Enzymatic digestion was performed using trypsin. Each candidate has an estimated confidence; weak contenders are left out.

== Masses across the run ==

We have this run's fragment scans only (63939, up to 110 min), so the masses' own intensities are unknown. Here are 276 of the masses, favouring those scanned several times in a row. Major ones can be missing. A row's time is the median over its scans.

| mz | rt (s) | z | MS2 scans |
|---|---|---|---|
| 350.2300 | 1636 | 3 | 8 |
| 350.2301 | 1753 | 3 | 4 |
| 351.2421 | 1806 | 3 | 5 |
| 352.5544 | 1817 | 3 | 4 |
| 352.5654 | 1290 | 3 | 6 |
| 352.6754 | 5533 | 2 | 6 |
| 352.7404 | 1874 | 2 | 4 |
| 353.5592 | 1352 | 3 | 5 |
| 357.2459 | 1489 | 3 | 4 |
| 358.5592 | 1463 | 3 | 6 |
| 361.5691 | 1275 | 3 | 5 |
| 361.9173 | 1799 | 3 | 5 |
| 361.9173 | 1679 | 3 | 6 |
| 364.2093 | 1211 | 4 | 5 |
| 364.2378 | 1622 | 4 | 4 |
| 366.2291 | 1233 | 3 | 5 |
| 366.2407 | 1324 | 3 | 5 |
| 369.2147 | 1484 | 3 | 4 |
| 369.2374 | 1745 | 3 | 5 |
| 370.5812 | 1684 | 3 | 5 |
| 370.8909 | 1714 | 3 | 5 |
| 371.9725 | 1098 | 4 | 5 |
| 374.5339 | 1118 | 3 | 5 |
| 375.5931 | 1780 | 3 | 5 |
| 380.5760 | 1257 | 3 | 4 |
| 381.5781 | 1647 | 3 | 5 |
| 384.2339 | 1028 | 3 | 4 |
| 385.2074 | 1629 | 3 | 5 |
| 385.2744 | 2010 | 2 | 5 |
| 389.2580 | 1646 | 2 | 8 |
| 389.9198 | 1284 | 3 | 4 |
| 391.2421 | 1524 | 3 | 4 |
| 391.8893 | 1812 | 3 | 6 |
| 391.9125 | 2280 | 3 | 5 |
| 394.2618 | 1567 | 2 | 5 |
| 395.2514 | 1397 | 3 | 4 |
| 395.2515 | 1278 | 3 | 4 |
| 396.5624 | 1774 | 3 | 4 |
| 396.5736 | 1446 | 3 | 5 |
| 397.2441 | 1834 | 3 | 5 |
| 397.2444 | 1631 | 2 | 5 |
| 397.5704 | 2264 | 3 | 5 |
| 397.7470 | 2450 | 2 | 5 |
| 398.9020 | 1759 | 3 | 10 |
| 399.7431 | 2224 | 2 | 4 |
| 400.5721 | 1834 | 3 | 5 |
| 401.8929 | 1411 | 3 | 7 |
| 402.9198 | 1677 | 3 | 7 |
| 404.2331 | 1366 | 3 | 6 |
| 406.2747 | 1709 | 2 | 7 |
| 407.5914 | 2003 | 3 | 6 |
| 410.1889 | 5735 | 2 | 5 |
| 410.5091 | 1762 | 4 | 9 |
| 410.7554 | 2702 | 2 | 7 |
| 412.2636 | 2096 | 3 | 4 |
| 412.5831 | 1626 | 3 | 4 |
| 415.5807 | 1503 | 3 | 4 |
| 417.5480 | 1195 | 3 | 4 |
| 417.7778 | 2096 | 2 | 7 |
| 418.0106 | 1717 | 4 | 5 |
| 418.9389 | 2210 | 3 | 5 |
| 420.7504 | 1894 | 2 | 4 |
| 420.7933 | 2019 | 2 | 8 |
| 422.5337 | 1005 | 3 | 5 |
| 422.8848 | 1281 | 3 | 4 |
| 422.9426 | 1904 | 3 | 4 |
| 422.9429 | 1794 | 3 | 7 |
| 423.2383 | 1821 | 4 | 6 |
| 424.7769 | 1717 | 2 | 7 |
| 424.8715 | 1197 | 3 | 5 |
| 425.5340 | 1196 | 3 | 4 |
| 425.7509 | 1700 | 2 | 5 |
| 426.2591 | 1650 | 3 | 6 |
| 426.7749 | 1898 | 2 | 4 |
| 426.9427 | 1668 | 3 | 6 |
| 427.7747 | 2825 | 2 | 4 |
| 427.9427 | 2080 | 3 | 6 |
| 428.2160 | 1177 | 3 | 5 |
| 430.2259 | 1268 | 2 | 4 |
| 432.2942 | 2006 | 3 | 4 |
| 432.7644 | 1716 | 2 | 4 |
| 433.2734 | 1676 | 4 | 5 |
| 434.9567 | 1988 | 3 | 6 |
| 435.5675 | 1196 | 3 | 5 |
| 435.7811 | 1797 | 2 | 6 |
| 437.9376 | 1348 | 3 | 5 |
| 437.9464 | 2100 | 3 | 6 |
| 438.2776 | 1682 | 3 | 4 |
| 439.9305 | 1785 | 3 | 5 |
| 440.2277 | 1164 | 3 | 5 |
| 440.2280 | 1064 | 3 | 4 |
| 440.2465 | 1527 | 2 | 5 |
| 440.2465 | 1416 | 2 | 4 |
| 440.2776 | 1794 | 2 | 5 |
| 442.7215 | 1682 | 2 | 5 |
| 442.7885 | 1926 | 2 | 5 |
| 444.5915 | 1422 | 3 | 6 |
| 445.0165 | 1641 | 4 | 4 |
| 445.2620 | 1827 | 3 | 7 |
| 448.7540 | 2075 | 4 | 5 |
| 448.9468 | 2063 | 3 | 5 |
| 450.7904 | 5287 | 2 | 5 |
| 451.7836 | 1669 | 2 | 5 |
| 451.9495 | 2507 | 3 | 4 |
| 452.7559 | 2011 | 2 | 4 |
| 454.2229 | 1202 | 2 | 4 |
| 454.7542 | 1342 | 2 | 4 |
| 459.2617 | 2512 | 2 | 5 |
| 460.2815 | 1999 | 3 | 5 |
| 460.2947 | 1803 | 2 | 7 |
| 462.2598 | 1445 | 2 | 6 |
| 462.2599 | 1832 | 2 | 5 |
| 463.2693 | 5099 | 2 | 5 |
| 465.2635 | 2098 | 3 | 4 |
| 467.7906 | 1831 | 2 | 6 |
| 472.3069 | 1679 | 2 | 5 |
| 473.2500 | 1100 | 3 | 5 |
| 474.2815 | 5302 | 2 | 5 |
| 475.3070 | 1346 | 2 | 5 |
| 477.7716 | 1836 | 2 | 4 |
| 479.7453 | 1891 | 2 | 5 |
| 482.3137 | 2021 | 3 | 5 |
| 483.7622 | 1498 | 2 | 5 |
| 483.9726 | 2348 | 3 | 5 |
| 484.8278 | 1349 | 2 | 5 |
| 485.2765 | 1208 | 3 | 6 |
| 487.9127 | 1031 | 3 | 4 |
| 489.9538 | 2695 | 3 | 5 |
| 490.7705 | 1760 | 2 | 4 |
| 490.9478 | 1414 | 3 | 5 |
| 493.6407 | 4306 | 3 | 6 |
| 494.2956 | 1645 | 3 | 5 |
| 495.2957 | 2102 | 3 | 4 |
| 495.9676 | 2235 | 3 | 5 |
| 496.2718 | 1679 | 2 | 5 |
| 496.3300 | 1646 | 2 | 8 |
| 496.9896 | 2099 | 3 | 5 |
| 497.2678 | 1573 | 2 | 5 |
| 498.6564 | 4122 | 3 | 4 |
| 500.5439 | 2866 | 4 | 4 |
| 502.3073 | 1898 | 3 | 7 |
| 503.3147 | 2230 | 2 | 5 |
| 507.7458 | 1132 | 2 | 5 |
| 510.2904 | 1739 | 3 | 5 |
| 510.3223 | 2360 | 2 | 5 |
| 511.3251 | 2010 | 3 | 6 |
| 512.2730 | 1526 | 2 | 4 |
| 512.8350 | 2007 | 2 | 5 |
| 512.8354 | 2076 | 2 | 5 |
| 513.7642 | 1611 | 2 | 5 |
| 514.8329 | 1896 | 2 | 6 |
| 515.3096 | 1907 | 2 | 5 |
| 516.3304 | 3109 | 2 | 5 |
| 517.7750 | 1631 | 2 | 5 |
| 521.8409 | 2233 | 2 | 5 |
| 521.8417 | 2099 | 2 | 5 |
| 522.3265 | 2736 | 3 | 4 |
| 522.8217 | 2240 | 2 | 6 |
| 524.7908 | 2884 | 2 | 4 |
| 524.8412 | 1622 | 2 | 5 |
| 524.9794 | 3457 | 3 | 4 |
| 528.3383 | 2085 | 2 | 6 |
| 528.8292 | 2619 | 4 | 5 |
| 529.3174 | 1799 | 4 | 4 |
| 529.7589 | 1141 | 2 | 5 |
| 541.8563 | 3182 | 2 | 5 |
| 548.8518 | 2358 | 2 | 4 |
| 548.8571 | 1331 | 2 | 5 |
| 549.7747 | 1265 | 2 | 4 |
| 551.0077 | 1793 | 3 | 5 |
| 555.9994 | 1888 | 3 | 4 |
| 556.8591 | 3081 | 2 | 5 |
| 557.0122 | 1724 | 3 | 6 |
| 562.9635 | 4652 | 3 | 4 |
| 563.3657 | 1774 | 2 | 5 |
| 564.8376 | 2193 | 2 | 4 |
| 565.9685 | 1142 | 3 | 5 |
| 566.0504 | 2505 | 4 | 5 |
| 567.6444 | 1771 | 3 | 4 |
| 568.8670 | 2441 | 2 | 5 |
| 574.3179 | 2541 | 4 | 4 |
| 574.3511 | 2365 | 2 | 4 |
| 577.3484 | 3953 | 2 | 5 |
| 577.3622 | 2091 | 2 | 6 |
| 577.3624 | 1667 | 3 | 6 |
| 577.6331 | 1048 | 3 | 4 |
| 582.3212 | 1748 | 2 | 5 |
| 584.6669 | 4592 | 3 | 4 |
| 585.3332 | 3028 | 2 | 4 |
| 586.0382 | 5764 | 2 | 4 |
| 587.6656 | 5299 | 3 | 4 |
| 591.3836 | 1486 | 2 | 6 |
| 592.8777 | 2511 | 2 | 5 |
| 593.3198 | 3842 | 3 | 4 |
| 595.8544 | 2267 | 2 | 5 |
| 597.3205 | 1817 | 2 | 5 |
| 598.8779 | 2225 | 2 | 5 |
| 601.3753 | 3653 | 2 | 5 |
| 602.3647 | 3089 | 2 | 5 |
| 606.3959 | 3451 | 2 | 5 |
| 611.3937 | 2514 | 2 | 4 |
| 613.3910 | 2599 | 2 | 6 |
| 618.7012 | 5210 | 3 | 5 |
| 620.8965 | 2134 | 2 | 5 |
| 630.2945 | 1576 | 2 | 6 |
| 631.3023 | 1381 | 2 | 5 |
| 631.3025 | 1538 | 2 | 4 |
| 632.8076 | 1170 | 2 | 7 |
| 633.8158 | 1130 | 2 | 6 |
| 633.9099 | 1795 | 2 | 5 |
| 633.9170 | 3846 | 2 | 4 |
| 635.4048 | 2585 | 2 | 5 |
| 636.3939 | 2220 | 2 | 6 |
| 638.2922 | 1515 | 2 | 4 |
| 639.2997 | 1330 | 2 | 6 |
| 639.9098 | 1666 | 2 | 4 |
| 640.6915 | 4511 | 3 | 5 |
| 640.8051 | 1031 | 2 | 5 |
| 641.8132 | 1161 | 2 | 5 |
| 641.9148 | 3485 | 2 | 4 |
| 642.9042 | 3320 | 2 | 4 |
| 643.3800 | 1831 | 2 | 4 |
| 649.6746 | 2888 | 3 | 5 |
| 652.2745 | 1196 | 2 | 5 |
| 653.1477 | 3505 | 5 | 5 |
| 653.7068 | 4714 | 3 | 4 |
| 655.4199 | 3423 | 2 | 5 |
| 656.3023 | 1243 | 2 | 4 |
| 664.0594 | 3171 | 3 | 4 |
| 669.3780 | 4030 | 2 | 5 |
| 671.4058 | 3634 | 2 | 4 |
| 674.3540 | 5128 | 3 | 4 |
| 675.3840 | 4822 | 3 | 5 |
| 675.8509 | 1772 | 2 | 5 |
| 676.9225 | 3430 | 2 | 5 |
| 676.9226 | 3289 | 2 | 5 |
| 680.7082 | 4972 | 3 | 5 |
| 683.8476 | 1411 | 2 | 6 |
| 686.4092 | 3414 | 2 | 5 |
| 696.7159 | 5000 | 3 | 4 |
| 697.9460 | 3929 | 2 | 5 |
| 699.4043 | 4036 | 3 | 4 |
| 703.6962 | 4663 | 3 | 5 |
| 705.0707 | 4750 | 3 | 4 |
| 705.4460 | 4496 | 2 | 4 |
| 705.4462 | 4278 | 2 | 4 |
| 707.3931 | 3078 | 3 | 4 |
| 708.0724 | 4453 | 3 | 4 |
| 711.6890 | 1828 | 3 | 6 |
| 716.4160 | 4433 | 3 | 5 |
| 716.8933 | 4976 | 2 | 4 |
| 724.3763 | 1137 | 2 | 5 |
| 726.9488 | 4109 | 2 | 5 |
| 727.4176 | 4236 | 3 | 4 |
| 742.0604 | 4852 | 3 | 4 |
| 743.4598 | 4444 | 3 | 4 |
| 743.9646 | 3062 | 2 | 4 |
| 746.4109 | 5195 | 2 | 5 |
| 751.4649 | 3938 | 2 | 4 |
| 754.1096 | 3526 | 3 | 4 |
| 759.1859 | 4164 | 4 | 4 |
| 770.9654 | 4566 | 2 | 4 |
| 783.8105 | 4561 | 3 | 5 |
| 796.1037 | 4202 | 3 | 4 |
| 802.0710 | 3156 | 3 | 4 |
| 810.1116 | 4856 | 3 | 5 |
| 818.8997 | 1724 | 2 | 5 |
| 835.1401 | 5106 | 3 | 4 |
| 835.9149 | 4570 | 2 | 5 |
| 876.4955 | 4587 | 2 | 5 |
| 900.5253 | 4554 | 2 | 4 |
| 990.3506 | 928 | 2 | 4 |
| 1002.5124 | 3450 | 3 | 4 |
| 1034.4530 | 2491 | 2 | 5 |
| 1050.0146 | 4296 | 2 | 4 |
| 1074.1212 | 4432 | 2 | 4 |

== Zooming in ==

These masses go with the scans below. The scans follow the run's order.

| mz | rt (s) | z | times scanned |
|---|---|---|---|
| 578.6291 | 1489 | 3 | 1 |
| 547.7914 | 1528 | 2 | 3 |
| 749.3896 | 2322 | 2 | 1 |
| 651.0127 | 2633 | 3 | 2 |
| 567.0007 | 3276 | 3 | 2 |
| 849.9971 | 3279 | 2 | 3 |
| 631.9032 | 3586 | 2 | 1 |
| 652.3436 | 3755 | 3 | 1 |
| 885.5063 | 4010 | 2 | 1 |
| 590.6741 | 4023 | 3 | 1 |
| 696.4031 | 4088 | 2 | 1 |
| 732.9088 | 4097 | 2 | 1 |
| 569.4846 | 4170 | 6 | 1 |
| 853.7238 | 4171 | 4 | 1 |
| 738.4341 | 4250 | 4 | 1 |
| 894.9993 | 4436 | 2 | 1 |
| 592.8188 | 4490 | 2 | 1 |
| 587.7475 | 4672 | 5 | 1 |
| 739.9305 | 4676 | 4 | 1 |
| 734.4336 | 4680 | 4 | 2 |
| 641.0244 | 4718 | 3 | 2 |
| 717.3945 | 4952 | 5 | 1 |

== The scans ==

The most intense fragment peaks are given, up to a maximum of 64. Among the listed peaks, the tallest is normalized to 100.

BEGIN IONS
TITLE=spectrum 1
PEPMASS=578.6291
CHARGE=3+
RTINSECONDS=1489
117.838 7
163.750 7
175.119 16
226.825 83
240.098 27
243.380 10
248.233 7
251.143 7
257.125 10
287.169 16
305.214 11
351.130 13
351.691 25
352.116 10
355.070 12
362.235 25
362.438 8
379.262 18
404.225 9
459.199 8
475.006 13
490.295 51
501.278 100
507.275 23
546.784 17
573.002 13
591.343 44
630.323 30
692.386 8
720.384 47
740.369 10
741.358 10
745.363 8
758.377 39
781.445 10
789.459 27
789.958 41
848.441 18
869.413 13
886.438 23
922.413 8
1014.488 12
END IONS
Ion assignments: 501.278 [y5], 490.295 [b2], 720.384 [b4], 591.343 [b3], 758.377 [y7], 630.323 [y6], 362.235 [b1], 886.438 [y8], 848.441 [b5], 175.119 [y1], 869.413 [y8-NH3], 1014.488 [y9], 305.214 [cleaved tag], 740.369 [y7-H2O], 741.358 [y7-NH3], 257.125 [int. QQ], 404.225 [y4], 692.386 [a4], 251.143 [y5²⁺]
Best hit: [TMTpro]-GQTEQQQEPSAAR 99%

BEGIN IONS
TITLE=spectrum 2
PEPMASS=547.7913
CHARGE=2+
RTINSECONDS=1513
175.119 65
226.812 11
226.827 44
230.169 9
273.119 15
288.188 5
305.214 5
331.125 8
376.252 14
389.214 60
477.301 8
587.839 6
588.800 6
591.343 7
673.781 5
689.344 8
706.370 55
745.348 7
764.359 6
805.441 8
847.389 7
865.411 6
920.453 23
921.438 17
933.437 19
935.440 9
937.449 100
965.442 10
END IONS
Ion assignments: 175.119 [y1], 389.214 [y3], 706.370 [b4], 273.119 [y2-NH3], 376.252 [b1], 477.301 [b2], 689.344 [b4-NH3], 805.441 [b5], 331.125 [int. TND], 591.343 [b3], 305.214 [cleaved tag]
Best hit: [TMTpro]-ATNDVDR 99%

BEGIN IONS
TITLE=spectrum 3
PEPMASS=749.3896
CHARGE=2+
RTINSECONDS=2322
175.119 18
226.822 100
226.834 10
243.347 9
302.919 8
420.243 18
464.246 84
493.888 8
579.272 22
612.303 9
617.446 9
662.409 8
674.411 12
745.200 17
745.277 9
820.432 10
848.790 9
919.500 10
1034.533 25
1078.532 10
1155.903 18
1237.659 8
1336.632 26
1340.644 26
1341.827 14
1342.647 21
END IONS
Ion assignments: 464.246 [y4], 1034.533 [b7], 579.272 [y5], 175.119 [y1], 420.243 [b1], 1078.532 [y10], 919.500 [b6], 820.432 [b5]
Best hit: [TMTpro]-DVETAVN[Deamidated]STTR 99%

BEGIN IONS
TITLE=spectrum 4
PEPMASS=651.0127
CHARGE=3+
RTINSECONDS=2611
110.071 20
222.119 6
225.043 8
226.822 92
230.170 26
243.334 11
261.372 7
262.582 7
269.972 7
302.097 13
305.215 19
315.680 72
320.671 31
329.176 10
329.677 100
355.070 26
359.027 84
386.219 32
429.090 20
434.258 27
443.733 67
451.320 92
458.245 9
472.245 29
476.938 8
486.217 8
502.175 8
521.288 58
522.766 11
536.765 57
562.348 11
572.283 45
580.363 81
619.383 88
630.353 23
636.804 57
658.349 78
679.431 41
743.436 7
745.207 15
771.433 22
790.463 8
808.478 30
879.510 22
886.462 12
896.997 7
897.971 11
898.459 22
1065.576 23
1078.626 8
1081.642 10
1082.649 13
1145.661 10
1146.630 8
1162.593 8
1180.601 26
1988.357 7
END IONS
Ion assignments: 329.677 [b3²⁺], 451.320 [y1], 580.363 [y2], 658.349 [b3], 443.733 [b5²⁺], 521.288 [b2], 636.804 [b9²⁺], 536.765 [b7²⁺], 572.283 [b8²⁺], 679.431 [y3], 386.219 [b4²⁺], 320.671 [b3-H2O²⁺], 808.478 [y4], 472.245 [b6²⁺], 434.258 [b1], 1180.601 [y8], 630.353 [a3], 1065.576 [y7], 879.510 [y5], 771.433 [b4], 110.071 [imm H], 305.215 [cleaved tag], 302.097 [int. N[Deamidated]GE], 886.462 [b5], 562.348 [y2-H2O], 1162.593 [y8-H2O], 790.463 [y4-H2O], 743.436 [a4]
Best hit: [TMTpro]-ESHLN[Deamidated]GEAEVEK[TMTpro] 99%

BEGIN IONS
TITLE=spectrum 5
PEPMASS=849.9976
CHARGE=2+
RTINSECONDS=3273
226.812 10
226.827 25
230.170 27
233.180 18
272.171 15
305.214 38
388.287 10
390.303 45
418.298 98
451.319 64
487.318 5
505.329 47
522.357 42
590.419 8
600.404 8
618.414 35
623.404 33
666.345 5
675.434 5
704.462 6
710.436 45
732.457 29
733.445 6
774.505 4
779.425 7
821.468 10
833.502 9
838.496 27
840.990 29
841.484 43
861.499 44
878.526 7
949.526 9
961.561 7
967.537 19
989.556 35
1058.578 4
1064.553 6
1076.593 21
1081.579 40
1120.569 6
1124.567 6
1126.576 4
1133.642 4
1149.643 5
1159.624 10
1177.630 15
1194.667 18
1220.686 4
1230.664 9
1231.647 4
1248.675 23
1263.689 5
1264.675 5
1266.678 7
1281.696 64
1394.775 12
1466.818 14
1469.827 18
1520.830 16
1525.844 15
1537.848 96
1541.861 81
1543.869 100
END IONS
Ion assignments: 418.298 [b1], 451.319 [y1], 1281.696 [y9], 505.329 [b2], 710.436 [y4], 390.303 [a1], 861.499 [b5], 841.484 [parent-NH3²⁺], 522.357 [y2], 1081.579 [y7], 305.214 [cleaved tag], 989.556 [b6], 618.414 [b3], 623.404 [y3], 732.457 [b4], 840.990 [parent-H2O²⁺], 838.496 [y5], 1248.675 [b9], 1076.593 [b7], 967.537 [y6], 1194.667 [y8], 1177.630 [b8], 821.468 [y5-NH3], 1159.624 [b8-H2O], 1230.664 [b9-H2O], 949.526 [y6-H2O], 833.502 [a5], 600.404 [b3-H2O], 590.419 [a3], 961.561 [a6], 1064.553 [y7-NH3], 704.462 [a4], 487.318 [b2-H2O], 1263.689 [y9-H2O], 1264.675 [y9-NH3], 1149.643 [a8], 1220.686 [a9], 1058.578 [b7-H2O], 1231.647 [b9-NH3]
Best hit: [TMTpro]-ISLNEQSTAK[TMTpro] 99%

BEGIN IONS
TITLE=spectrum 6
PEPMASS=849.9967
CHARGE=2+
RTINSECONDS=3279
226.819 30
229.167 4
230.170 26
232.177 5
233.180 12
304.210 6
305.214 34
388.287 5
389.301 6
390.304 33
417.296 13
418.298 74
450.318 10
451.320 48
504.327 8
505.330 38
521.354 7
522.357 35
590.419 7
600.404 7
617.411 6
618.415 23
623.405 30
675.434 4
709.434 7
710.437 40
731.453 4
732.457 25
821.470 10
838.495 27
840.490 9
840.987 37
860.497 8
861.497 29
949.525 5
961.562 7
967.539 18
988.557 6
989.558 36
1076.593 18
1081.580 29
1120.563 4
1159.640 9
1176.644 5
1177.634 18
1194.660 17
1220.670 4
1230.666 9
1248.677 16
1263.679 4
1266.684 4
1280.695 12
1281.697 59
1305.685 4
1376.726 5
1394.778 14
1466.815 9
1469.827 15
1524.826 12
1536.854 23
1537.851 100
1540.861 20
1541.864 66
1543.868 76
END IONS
Same precursor as scan 5 and at about the same time. The peaks in common include scan 5's y2, y3, y4, y5, y6, y7, y8 and y9.
Ion assignments: 418.298 [b1], 1281.697 [y9], 451.320 [y1], 710.437 [y4], 505.330 [b2], 840.987 [parent-H2O²⁺], 989.558 [b6], 522.357 [y2], 305.214 [cleaved tag], 390.304 [a1], 623.405 [y3], 861.497 [b5], 1081.580 [y7], 838.495 [y5], 732.457 [b4], 618.415 [b3], 1076.593 [b7], 967.539 [y6], 1177.634 [b8], 1194.660 [y8], 1248.677 [b9], 821.470 [y5-NH3], 1230.666 [b9-H2O], 961.562 [a6], 590.419 [a3], 600.404 [b3-H2O], 949.525 [y6-H2O], 1176.644 [y8-H2O], 1263.679 [y9-H2O]
Best hit: [TMTpro]-ISLNEQSTAK[TMTpro] 99%

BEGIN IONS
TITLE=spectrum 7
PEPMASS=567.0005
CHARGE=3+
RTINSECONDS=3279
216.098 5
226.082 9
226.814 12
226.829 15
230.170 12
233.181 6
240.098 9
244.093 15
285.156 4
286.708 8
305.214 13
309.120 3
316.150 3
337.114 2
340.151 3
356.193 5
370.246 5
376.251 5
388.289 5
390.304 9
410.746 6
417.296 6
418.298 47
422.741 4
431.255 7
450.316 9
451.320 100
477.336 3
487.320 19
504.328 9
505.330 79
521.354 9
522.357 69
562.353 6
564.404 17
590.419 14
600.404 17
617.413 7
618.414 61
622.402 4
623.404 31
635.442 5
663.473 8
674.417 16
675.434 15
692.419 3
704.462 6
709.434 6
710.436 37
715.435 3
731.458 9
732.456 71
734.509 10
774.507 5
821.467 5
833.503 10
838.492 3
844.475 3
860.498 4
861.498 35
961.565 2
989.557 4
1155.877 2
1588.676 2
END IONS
Same neutral mass as scan 6, in a different charge state and at about the same time. Shared peaks include scan 6's b4, b5, b6, y1, y2, y3, y4 and y5.
Ion assignments: 451.320 [y1], 505.330 [b2], 732.456 [b4], 522.357 [y2], 618.414 [b3], 418.298 [b1], 710.436 [y4], 861.498 [b5], 623.404 [y3], 487.320 [b2-H2O], 600.404 [b3-H2O], 244.093 [int. NE], 590.419 [a3], 305.214 [cleaved tag], 833.503 [a5], 390.304 [a1], 226.082 [int. NE-H2O], 704.462 [a4], 410.746 [y5-H2O²⁺], 216.098 [int. QS], 821.467 [y5-NH3], 989.557 [b6], 692.419 [y4-H2O], 838.492 [y5], 477.336 [a2], 844.475 [b5-NH3], 715.435 [b4-NH3], 961.565 [a6]
Best hit: [TMTpro]-ISLNEQSTAK[TMTpro] 99%

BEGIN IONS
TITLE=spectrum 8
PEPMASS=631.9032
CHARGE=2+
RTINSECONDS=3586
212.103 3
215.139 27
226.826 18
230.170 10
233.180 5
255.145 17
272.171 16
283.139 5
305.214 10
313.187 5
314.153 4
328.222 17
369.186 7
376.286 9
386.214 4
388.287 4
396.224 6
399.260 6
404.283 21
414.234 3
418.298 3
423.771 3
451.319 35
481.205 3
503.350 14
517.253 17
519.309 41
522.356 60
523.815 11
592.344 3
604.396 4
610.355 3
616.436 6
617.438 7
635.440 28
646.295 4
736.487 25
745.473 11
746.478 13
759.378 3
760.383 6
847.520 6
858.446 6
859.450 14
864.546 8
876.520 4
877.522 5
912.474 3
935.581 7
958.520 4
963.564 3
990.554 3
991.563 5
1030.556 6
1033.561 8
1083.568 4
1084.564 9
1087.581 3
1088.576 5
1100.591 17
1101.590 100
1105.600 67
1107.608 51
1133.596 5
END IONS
Ion assignments: 522.356 [y2], 451.319 [y1], 635.440 [y3], 215.139 [b2], 736.487 [y4], 328.222 [b3], 305.214 [cleaved tag], 864.546 [y5], 935.581 [y6], 847.520 [y5-NH3], 399.260 [b4], 313.187 [int. LAQ], 423.771 [y5-H2O²⁺], 610.355 [b6-H2O], 414.234 [int. LAQT]
Best hit: TLLAQTIAK[TMTpro] 99%

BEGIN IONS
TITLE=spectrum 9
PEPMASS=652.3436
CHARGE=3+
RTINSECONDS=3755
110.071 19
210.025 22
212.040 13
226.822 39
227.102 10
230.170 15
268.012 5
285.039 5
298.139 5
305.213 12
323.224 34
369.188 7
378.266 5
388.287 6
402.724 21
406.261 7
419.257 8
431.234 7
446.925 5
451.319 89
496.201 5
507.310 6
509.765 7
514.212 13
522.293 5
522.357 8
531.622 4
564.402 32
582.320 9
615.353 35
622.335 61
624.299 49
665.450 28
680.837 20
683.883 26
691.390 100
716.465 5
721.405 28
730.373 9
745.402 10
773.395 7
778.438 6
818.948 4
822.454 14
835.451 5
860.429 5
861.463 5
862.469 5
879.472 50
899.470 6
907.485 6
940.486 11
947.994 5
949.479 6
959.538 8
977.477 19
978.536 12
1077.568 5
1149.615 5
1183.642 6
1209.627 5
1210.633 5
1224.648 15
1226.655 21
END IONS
Ion assignments: no ion series assigned
Best hit: unassigned

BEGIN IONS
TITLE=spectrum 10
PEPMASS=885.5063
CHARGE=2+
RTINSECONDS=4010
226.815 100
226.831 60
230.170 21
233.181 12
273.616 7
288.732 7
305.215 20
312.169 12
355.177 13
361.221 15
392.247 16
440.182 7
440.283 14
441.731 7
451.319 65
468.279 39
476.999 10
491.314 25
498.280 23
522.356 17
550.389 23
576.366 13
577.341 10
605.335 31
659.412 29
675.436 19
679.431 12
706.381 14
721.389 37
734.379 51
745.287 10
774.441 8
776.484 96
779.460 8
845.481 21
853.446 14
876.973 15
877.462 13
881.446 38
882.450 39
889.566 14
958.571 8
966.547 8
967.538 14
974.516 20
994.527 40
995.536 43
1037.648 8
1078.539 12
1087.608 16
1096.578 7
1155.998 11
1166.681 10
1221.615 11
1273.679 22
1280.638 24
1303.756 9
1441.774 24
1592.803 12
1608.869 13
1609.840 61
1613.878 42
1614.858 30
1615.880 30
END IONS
Ion assignments: 776.484 [y4], 451.319 [y1], 734.379 [b3], 995.536 [b5 iso1], 994.527 [b5], 468.279 [b1], 882.450 [b4 iso1], 881.446 [b4], 605.335 [b2], 550.389 [y2], 305.215 [cleaved tag], 706.381 [a3], 889.566 [y5], 853.446 [a4], 440.283 [a1], 679.431 [y3], 577.341 [a2]
Best hit: [TMTpro]-YHEFLPEVK[TMTpro] 99%

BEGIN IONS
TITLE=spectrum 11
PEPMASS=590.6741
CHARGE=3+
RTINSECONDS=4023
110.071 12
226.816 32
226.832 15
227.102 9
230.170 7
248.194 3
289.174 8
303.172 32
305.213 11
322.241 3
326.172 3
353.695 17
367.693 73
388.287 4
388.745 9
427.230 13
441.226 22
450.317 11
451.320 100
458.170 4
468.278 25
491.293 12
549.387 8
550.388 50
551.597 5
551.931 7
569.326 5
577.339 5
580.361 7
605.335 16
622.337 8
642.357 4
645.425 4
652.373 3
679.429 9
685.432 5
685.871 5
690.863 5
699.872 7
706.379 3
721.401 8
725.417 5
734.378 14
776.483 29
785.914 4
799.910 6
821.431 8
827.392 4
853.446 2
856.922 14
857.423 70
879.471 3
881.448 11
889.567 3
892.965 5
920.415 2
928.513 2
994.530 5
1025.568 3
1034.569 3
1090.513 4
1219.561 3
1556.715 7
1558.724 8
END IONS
The same neutral mass as scan 10, at another charge and at about the same time. Shared peaks include scan 10's b3, b4, b5, y1, y2, y3, y4 and y5.
Ion assignments: 451.320 [y1], 367.693 [b3²⁺], 550.388 [y2], 303.172 [b2²⁺], 776.483 [y4], 468.278 [b1], 441.226 [b4²⁺], 605.335 [b2], 734.378 [b3], 110.071 [imm H], 305.213 [cleaved tag], 881.448 [b4], 388.745 [y4²⁺], 679.429 [y3], 227.102 [int. PE], 994.530 [b5], 577.339 [a2], 889.567 [y5], 706.379 [a3], 326.172 [int. PEV], 853.446 [a4]
Best hit: [TMTpro]-YHEFLPEVK[TMTpro] 99%

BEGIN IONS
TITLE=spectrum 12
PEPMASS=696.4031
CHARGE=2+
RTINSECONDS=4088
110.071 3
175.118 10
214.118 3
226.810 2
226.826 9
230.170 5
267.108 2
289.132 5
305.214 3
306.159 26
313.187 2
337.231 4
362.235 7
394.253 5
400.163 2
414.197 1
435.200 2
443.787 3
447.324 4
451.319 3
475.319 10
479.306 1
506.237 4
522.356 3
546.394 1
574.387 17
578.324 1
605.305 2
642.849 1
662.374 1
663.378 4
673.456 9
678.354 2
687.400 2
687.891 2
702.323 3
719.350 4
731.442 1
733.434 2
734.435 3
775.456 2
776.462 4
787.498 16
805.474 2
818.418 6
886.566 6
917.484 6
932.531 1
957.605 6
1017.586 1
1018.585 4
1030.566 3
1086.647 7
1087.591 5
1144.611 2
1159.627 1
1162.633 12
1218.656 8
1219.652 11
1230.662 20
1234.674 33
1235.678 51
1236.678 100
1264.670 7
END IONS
Ion assignments: 306.159 [y2], 574.387 [b3], 787.498 [b5], 475.319 [b2], 175.118 [y1], 673.456 [b4], 362.235 [b1], 1086.647 [b8], 886.566 [b6], 917.484 [y8], 818.418 [y7], 957.605 [b7], 289.132 [y2-NH3], 719.350 [y6], 447.324 [a2], 506.237 [y4], 1030.566 [y9], 305.214 [cleaved tag], 702.323 [y6-NH3], 687.400 [parent-H2O²⁺], 605.305 [y5], 313.187 [int. VVN], 687.891 [parent-NH3²⁺], 435.200 [y3], 546.394 [a3], 414.197 [int. NVAE]
Best hit: [TMTpro]-GIVVNVAEMR 99%
Probably mixed in: [TMTpro]-TAWLLEHEAPDAK[TMTpro] [z=3] - 451.319 [y1], 522.356 [y2], 663.378 [b3], 734.435 [y4], 776.462 [b4], 805.474 [y5], 1018.585 [b6]

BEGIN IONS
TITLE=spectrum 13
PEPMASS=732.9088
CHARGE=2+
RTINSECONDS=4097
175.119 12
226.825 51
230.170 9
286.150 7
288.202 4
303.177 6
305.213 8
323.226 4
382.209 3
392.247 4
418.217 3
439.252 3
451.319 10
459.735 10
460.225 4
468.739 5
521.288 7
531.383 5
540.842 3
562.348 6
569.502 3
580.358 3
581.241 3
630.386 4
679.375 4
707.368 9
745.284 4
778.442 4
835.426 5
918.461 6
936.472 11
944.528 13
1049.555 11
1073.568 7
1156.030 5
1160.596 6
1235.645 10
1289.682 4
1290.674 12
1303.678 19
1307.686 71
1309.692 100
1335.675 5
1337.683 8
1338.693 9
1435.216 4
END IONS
Ion assignments: 944.528 [y7], 175.119 [y1], 1049.555 [b6], 936.472 [b5], 707.368 [b3], 305.213 [cleaved tag], 286.150 [y2-NH3], 521.288 [b2], 1073.568 [y8], 303.177 [y2], 918.461 [b5-H2O], 835.426 [b4], 392.247 [b1], 630.386 [y5], 679.375 [a3]
Best hit: [TMTpro]-SEWQTLIQR 99%

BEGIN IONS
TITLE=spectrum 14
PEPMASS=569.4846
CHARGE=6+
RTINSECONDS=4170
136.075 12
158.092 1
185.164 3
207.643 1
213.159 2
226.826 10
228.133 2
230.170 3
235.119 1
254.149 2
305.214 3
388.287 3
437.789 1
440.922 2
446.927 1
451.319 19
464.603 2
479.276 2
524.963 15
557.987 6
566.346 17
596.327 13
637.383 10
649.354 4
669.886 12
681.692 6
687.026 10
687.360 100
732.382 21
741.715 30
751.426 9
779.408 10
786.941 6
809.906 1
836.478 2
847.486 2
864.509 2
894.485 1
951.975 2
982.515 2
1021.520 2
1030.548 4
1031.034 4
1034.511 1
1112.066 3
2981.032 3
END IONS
Ion assignments: 687.360 [b13³⁺], 741.715 [b14³⁺], 451.319 [y1], 566.346 [y2], 524.963 [b8³⁺], 596.327 [b10³⁺], 669.886 [b6²⁺], 136.075 [imm Y], 779.408 [b15³⁺], 637.383 [y3], 751.426 [y4], 557.987 [b9³⁺], 786.941 [b8²⁺], 1112.066 [b14²⁺], 305.214 [cleaved tag], 185.164 [int. IV-CO], 836.478 [b9²⁺], 479.276 [b7³⁺], 864.509 [y5], 228.133 [int. LN], 847.486 [y5-NH3], 213.159 [int. IV], 235.119 [int. PH], 446.927 [b6³⁺], 437.789 [b2²⁺]
Best hit: [TMTpro]-HK[TMTpro]AEYTPHVDTGDYIIVLNADK[TMTpro] 99%

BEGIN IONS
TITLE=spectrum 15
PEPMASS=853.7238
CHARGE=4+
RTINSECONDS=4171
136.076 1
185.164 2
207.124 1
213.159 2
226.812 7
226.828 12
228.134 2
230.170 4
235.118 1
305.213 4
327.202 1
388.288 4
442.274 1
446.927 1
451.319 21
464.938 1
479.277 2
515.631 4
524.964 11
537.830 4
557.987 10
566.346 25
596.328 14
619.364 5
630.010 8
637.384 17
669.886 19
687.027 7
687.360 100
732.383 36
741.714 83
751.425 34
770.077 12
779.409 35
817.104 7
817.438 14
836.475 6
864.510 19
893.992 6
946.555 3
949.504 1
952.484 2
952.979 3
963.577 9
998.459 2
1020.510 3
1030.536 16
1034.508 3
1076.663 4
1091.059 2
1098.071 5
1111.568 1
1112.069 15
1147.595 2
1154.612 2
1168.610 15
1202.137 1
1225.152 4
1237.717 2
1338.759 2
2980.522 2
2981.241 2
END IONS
The same neutral mass as scan 14, at another charge and at about the same time. Recurring here: that scan's b14²⁺, b14³⁺, b15³⁺, y1, y2, y3, y4 and y5.
Ion assignments: 687.360 [b13³⁺], 741.714 [b14³⁺], 779.409 [b15³⁺], 751.425 [y4], 566.346 [y2], 451.319 [y1], 669.886 [b6²⁺], 864.510 [y5], 637.384 [y3], 1030.536 [b13²⁺], 1168.610 [b15²⁺], 1112.069 [b14²⁺], 817.438 [b16³⁺ iso1], 596.328 [b10³⁺], 524.964 [b8³⁺], 557.987 [b9³⁺], 963.577 [y6], 630.010 [b11³⁺], 817.104 [b16³⁺], 893.992 [b10²⁺], 836.475 [b9²⁺], 619.364 [b5²⁺], 1225.152 [b16²⁺], 305.213 [cleaved tag], 1076.663 [y7], 537.830 [b4²⁺], 946.555 [y6-NH3], 1338.759 [b6], 213.159 [int. IV], 1237.717 [b5], 228.134 [int. LN], 479.277 [b7³⁺], 185.164 [int. IV-CO], 327.202 [int. VLN], 442.274 [b1], 235.118 [int. PH], 207.124 [int. PH-CO], 136.076 [imm Y], 446.927 [b6³⁺]
Best hit: [TMTpro]-HK[TMTpro]AEYTPHVDTGDYIIVLNADK[TMTpro] 99%

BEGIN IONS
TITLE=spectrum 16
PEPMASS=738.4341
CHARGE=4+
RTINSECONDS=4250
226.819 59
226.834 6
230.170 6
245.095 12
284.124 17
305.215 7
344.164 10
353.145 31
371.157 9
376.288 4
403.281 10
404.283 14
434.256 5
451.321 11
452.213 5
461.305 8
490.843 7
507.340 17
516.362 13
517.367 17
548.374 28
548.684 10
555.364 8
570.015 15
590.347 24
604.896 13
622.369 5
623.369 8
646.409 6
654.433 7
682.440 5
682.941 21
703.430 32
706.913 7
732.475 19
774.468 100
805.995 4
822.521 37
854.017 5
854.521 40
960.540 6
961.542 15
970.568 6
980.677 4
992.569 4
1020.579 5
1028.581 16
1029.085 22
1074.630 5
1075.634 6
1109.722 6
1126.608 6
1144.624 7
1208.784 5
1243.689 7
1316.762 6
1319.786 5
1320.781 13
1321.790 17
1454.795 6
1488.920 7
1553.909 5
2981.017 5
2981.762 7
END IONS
Ion assignments: 774.468 [b5], 854.521 [y10²⁺], 822.521 [y10-CH4SO²⁺], 703.430 [b4], 548.374 [y2], 590.347 [b3], 682.941 [y7²⁺], 732.475 [y8²⁺], 284.124 [int. PGE], 570.015 [y10³⁺], 604.896 [y5²⁺], 245.095 [int. PM[Oxidation]], 451.321 [y1], 344.164 [int. VPM[Oxidation]], 371.157 [int. PGES], 555.364 [y4²⁺], 461.305 [b2], 1144.624 [b9], 654.433 [y6²⁺], 305.215 [cleaved tag], 1243.689 [b10], 490.843 [y3²⁺], 1109.722 [y4], 1126.608 [b9-H2O], 1208.784 [y5], 805.995 [y9²⁺], 980.677 [y3]
Best hit: [TMTpro]-GVELAPGESVPM[Oxidation]VGVVEK[TMTpro]PK[TMTpro] 99%

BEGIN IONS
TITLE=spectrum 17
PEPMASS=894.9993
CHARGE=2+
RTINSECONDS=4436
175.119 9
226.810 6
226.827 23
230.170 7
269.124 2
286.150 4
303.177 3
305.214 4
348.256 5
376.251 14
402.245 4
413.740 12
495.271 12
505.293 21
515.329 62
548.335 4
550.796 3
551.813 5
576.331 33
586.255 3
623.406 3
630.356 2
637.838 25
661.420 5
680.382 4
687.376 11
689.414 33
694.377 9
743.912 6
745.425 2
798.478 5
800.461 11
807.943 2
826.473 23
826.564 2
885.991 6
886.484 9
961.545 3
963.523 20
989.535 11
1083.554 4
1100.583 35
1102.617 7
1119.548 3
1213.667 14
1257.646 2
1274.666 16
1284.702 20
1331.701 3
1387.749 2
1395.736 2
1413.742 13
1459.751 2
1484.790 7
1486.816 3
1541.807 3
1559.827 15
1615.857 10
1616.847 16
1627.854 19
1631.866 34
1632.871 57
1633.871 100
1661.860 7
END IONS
Ion assignments: 515.329 [y4], 1100.583 [y9], 689.414 [b4], 576.331 [b3], 637.838 [b9²⁺], 826.473 [b5], 505.293 [b2], 963.523 [y8], 1284.702 [y11], 1274.666 [b9], 376.251 [b1], 1213.667 [y10], 1413.742 [y12], 495.271 [b6²⁺], 687.376 [y6], 800.461 [y7], 989.535 [b6], 175.119 [y1], 694.377 [b10²⁺], 886.484 [parent-NH3²⁺], 1102.617 [b7], 885.991 [parent-H2O²⁺], 743.912 [b11²⁺], 348.256 [a1], 661.420 [a4], 551.813 [b7²⁺], 798.478 [a5], 286.150 [y2-NH3], 305.214 [cleaved tag], 1083.554 [y9-NH3], 548.335 [a3], 402.245 [y3], 1486.816 [b11], 303.177 [y2], 550.796 [y9²⁺], 961.545 [a6], 1387.749 [b10], 807.943 [b12²⁺], 630.356 [y5], 1395.736 [y12-H2O]
Best hit: [TMTpro]-AEAIHYIGDLVQR 99%

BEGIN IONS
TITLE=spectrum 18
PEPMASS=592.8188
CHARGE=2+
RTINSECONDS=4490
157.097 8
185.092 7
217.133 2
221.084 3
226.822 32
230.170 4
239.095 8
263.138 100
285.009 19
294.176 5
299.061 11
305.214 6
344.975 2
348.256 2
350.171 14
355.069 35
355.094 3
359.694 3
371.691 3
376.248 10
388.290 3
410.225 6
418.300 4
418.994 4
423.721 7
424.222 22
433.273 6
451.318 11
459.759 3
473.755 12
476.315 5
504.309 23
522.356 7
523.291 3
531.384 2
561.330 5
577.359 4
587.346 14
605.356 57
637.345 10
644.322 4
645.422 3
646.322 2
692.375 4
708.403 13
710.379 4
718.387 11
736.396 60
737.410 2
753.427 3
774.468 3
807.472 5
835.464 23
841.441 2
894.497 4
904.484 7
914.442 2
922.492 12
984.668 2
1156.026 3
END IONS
Ion assignments: 263.138 [y2], 736.396 [b5], 605.356 [b4], 835.464 [b6], 504.309 [b3], 587.346 [b4-H2O], 350.171 [y3], 708.403 [a5], 922.492 [b7], 718.387 [b5-H2O], 376.248 [b1], 157.097 [int. SP-CO], 904.484 [b7-H2O], 185.092 [int. SP], 305.214 [cleaved tag], 433.273 [b2], 807.472 [a6], 476.315 [a3], 894.497 [a7], 577.359 [a4], 348.256 [a1]
Best hit: [TMTpro]-AGATMVSPF 99%

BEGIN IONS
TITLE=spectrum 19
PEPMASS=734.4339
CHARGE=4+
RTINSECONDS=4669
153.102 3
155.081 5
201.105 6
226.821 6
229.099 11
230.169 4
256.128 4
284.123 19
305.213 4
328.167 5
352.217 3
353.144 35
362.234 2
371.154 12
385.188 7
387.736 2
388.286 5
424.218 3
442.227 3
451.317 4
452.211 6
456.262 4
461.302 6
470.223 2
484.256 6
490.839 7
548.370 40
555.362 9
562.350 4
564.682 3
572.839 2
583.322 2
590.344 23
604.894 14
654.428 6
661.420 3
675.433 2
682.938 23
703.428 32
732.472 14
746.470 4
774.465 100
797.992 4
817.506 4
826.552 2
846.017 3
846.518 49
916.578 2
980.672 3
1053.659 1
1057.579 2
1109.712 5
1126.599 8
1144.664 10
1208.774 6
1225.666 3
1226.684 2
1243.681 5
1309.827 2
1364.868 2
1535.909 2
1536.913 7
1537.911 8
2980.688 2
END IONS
Relative to scan 16, this peptide measures about 16.00 Da lighter. The peaks in common include scan 16's y3²⁺, y4, y4²⁺, y5, y5²⁺, y6²⁺, y7²⁺ and y8²⁺. Moved by the same mass, divided by the ion's charge: that scan's y9²⁺ to 797.992, y10²⁺ to 846.518, y10³⁺ to 564.682.
Ion assignments: 774.465 [b5], 846.518 [y10²⁺], 548.370 [y2], 703.428 [b4], 590.344 [b3], 682.938 [y7²⁺], 284.123 [int. PGE], 604.894 [y5²⁺], 732.472 [y8²⁺], 371.154 [int. PGES], 229.099 [int. PM], 555.362 [y4²⁺], 1126.599 [b9-H2O], 385.188 [int. PMVG], 490.839 [y3²⁺], 201.105 [int. PM-CO], 484.256 [int. PMVGV], 1208.774 [y5], 461.302 [b2], 654.428 [y6²⁺], 1243.681 [b10], 155.081 [int. PG], 328.167 [int. VPM], 1109.712 [y4], 562.350 [a3], 797.992 [y9²⁺], 305.213 [cleaved tag], 451.317 [y1], 746.470 [a5], 980.672 [y3], 1225.666 [b10-H2O], 661.420 [int. VEK[TMTpro]], 564.682 [y10³⁺], 675.433 [a4], 583.322 [int. PMVGVV], 1364.868 [y7], 362.234 [b1], 470.223 [int. PGESV], 1057.579 [b8]
Best hit: [TMTpro]-GVELAPGESVPMVGVVEK[TMTpro]PK[TMTpro] 99%

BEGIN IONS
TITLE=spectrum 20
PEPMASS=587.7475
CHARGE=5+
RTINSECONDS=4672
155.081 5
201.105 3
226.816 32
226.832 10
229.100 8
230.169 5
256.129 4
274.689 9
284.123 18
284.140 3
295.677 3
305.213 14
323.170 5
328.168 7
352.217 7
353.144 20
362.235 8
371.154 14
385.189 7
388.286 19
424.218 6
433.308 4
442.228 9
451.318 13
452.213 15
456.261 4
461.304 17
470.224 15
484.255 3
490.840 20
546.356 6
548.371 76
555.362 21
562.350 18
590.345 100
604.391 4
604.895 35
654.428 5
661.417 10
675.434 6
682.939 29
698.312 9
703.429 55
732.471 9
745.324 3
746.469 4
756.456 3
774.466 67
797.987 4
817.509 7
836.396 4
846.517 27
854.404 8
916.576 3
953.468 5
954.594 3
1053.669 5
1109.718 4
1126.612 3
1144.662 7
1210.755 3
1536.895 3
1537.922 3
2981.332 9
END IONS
Same neutral mass as scan 19, in a different charge state and at about the same time. Recurring here: that scan's y4, y4²⁺, y5²⁺, y6²⁺, y7²⁺, y8²⁺, y9²⁺ and y10²⁺.
Ion assignments: 590.345 [b3], 548.371 [y2], 774.466 [b5], 703.429 [b4], 604.895 [y5²⁺], 682.939 [y7²⁺], 846.517 [y10²⁺], 555.362 [y4²⁺], 490.840 [y3²⁺], 284.123 [int. PGE], 562.350 [a3], 461.304 [b2], 470.224 [int. PGESV], 371.154 [int. PGES], 305.213 [cleaved tag], 451.318 [y1], 661.417 [int. VEK[TMTpro]], 274.689 [y2²⁺], 732.471 [y8²⁺], 229.100 [int. PM], 362.235 [b1], 385.189 [int. PMVG], 328.168 [int. VPM], 675.434 [a4], 546.356 [y4-H2O²⁺], 654.428 [y6²⁺], 155.081 [int. PG], 746.469 [a5], 797.987 [y9²⁺], 433.308 [a2], 1109.718 [y4], 484.255 [int. PMVGV], 201.105 [int. PM-CO], 1126.612 [b9-H2O], 756.456 [b5-H2O]
Best hit: [TMTpro]-GVELAPGESVPMVGVVEK[TMTpro]PK[TMTpro] 99%

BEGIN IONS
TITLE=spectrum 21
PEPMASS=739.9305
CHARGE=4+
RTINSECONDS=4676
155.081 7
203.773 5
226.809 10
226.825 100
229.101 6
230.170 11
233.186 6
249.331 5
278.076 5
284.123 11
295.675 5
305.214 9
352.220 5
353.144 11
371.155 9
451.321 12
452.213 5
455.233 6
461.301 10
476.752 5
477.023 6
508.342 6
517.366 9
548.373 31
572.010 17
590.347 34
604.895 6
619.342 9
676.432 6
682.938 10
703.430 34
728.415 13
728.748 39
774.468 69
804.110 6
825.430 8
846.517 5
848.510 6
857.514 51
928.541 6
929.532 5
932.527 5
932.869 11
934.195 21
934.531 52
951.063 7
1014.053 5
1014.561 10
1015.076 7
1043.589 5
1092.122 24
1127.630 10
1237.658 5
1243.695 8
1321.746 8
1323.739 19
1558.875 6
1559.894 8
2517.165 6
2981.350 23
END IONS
Ion assignments: no ion series assigned
Best hit: no peptide assigned

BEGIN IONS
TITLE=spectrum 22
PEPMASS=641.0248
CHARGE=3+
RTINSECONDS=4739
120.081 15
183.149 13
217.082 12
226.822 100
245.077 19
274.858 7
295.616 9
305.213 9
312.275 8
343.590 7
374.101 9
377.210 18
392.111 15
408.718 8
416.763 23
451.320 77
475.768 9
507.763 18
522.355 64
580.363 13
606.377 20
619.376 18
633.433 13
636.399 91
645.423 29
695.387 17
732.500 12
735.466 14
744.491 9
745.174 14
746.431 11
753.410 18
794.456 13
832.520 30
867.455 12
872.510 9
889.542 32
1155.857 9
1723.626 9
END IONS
Ion assignments: 451.320 [y1], 606.377 [b3], 753.410 [b4], 695.387 [y3], 120.081 [imm F], 794.456 [y4], 580.363 [y2], 867.455 [b5], 305.213 [cleaved tag]
Best hit: [TMTpro]-STLM[Oxidation]NFLVDEK[TMTpro] 99%

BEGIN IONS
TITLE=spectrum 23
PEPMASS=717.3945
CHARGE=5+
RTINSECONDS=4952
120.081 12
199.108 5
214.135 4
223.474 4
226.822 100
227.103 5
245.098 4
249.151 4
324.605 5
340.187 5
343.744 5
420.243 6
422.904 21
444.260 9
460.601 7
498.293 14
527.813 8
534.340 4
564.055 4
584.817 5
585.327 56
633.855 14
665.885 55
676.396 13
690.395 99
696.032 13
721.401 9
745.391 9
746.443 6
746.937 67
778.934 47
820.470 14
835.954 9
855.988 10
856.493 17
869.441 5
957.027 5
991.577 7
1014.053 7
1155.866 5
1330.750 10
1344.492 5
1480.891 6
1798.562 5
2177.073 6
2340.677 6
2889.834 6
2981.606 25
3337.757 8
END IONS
Ion assignments: 226.822 [y3³⁺], 690.395 [b7²⁺], 746.937 [b8²⁺], 585.327 [b5²⁺], 665.885 [y9²⁺], 778.934 [y11²⁺], 856.493 [b10²⁺ iso1], 820.470 [b9²⁺], 633.855 [b6²⁺], 120.081 [imm F], 855.988 [b10²⁺], 1330.750 [y9], 835.954 [y12²⁺], 444.260 [y9³⁺], 721.401 [y10-H2O²⁺], 527.813 [b4²⁺], 1014.053 [b13²⁺], 991.577 [y6], 420.243 [b1], 957.027 [b12²⁺], 227.103 [int. PE], 199.108 [int. TP], 340.187 [int. PEI]
Best hit: [TMTpro]-DMAK[TMTpro]DPIIFAMANPEPEITPDK[TMTpro]AR 99%

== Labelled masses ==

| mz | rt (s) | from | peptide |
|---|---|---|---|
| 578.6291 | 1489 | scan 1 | [TMTpro]-GQTEQQQEPSAAR |
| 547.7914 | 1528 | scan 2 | [TMTpro]-ATNDVDR |
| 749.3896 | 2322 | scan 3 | [TMTpro]-DVETAVN[Deamidated]STTR |
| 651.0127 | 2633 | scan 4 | [TMTpro]-ESHLN[Deamidated]GEAEVEK[TMTpro] |
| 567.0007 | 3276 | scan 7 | [TMTpro]-ISLNEQSTAK[TMTpro] |
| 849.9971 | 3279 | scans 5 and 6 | [TMTpro]-ISLNEQSTAK[TMTpro] |
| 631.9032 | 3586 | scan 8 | TLLAQTIAK[TMTpro] |
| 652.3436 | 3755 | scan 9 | unknown |
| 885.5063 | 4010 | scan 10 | [TMTpro]-YHEFLPEVK[TMTpro] |
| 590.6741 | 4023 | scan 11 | [TMTpro]-YHEFLPEVK[TMTpro] |
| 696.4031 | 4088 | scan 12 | [TMTpro]-GIVVNVAEMR |
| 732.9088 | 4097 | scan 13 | [TMTpro]-SEWQTLIQR |
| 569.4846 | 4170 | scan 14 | [TMTpro]-HK[TMTpro]AEYTPHVDTGDYIIVLNADK[TMTpro] |
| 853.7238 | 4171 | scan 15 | [TMTpro]-HK[TMTpro]AEYTPHVDTGDYIIVLNADK[TMTpro] |
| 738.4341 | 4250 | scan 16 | [TMTpro]-GVELAPGESVPM[Oxidation]VGVVEK[TMTpro]PK[TMTpro] |
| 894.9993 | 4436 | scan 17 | [TMTpro]-AEAIHYIGDLVQR |
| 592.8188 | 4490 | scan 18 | [TMTpro]-AGATMVSPF |
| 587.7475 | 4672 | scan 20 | [TMTpro]-GVELAPGESVPMVGVVEK[TMTpro]PK[TMTpro] |
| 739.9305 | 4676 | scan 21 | unknown |
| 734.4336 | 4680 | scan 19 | [TMTpro]-GVELAPGESVPMVGVVEK[TMTpro]PK[TMTpro] |
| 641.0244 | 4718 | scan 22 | [TMTpro]-STLM[Oxidation]NFLVDEK[TMTpro] |
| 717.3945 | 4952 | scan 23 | [TMTpro]-DMAK[TMTpro]DPIIFAMANPEPEITPDK[TMTpro]AR |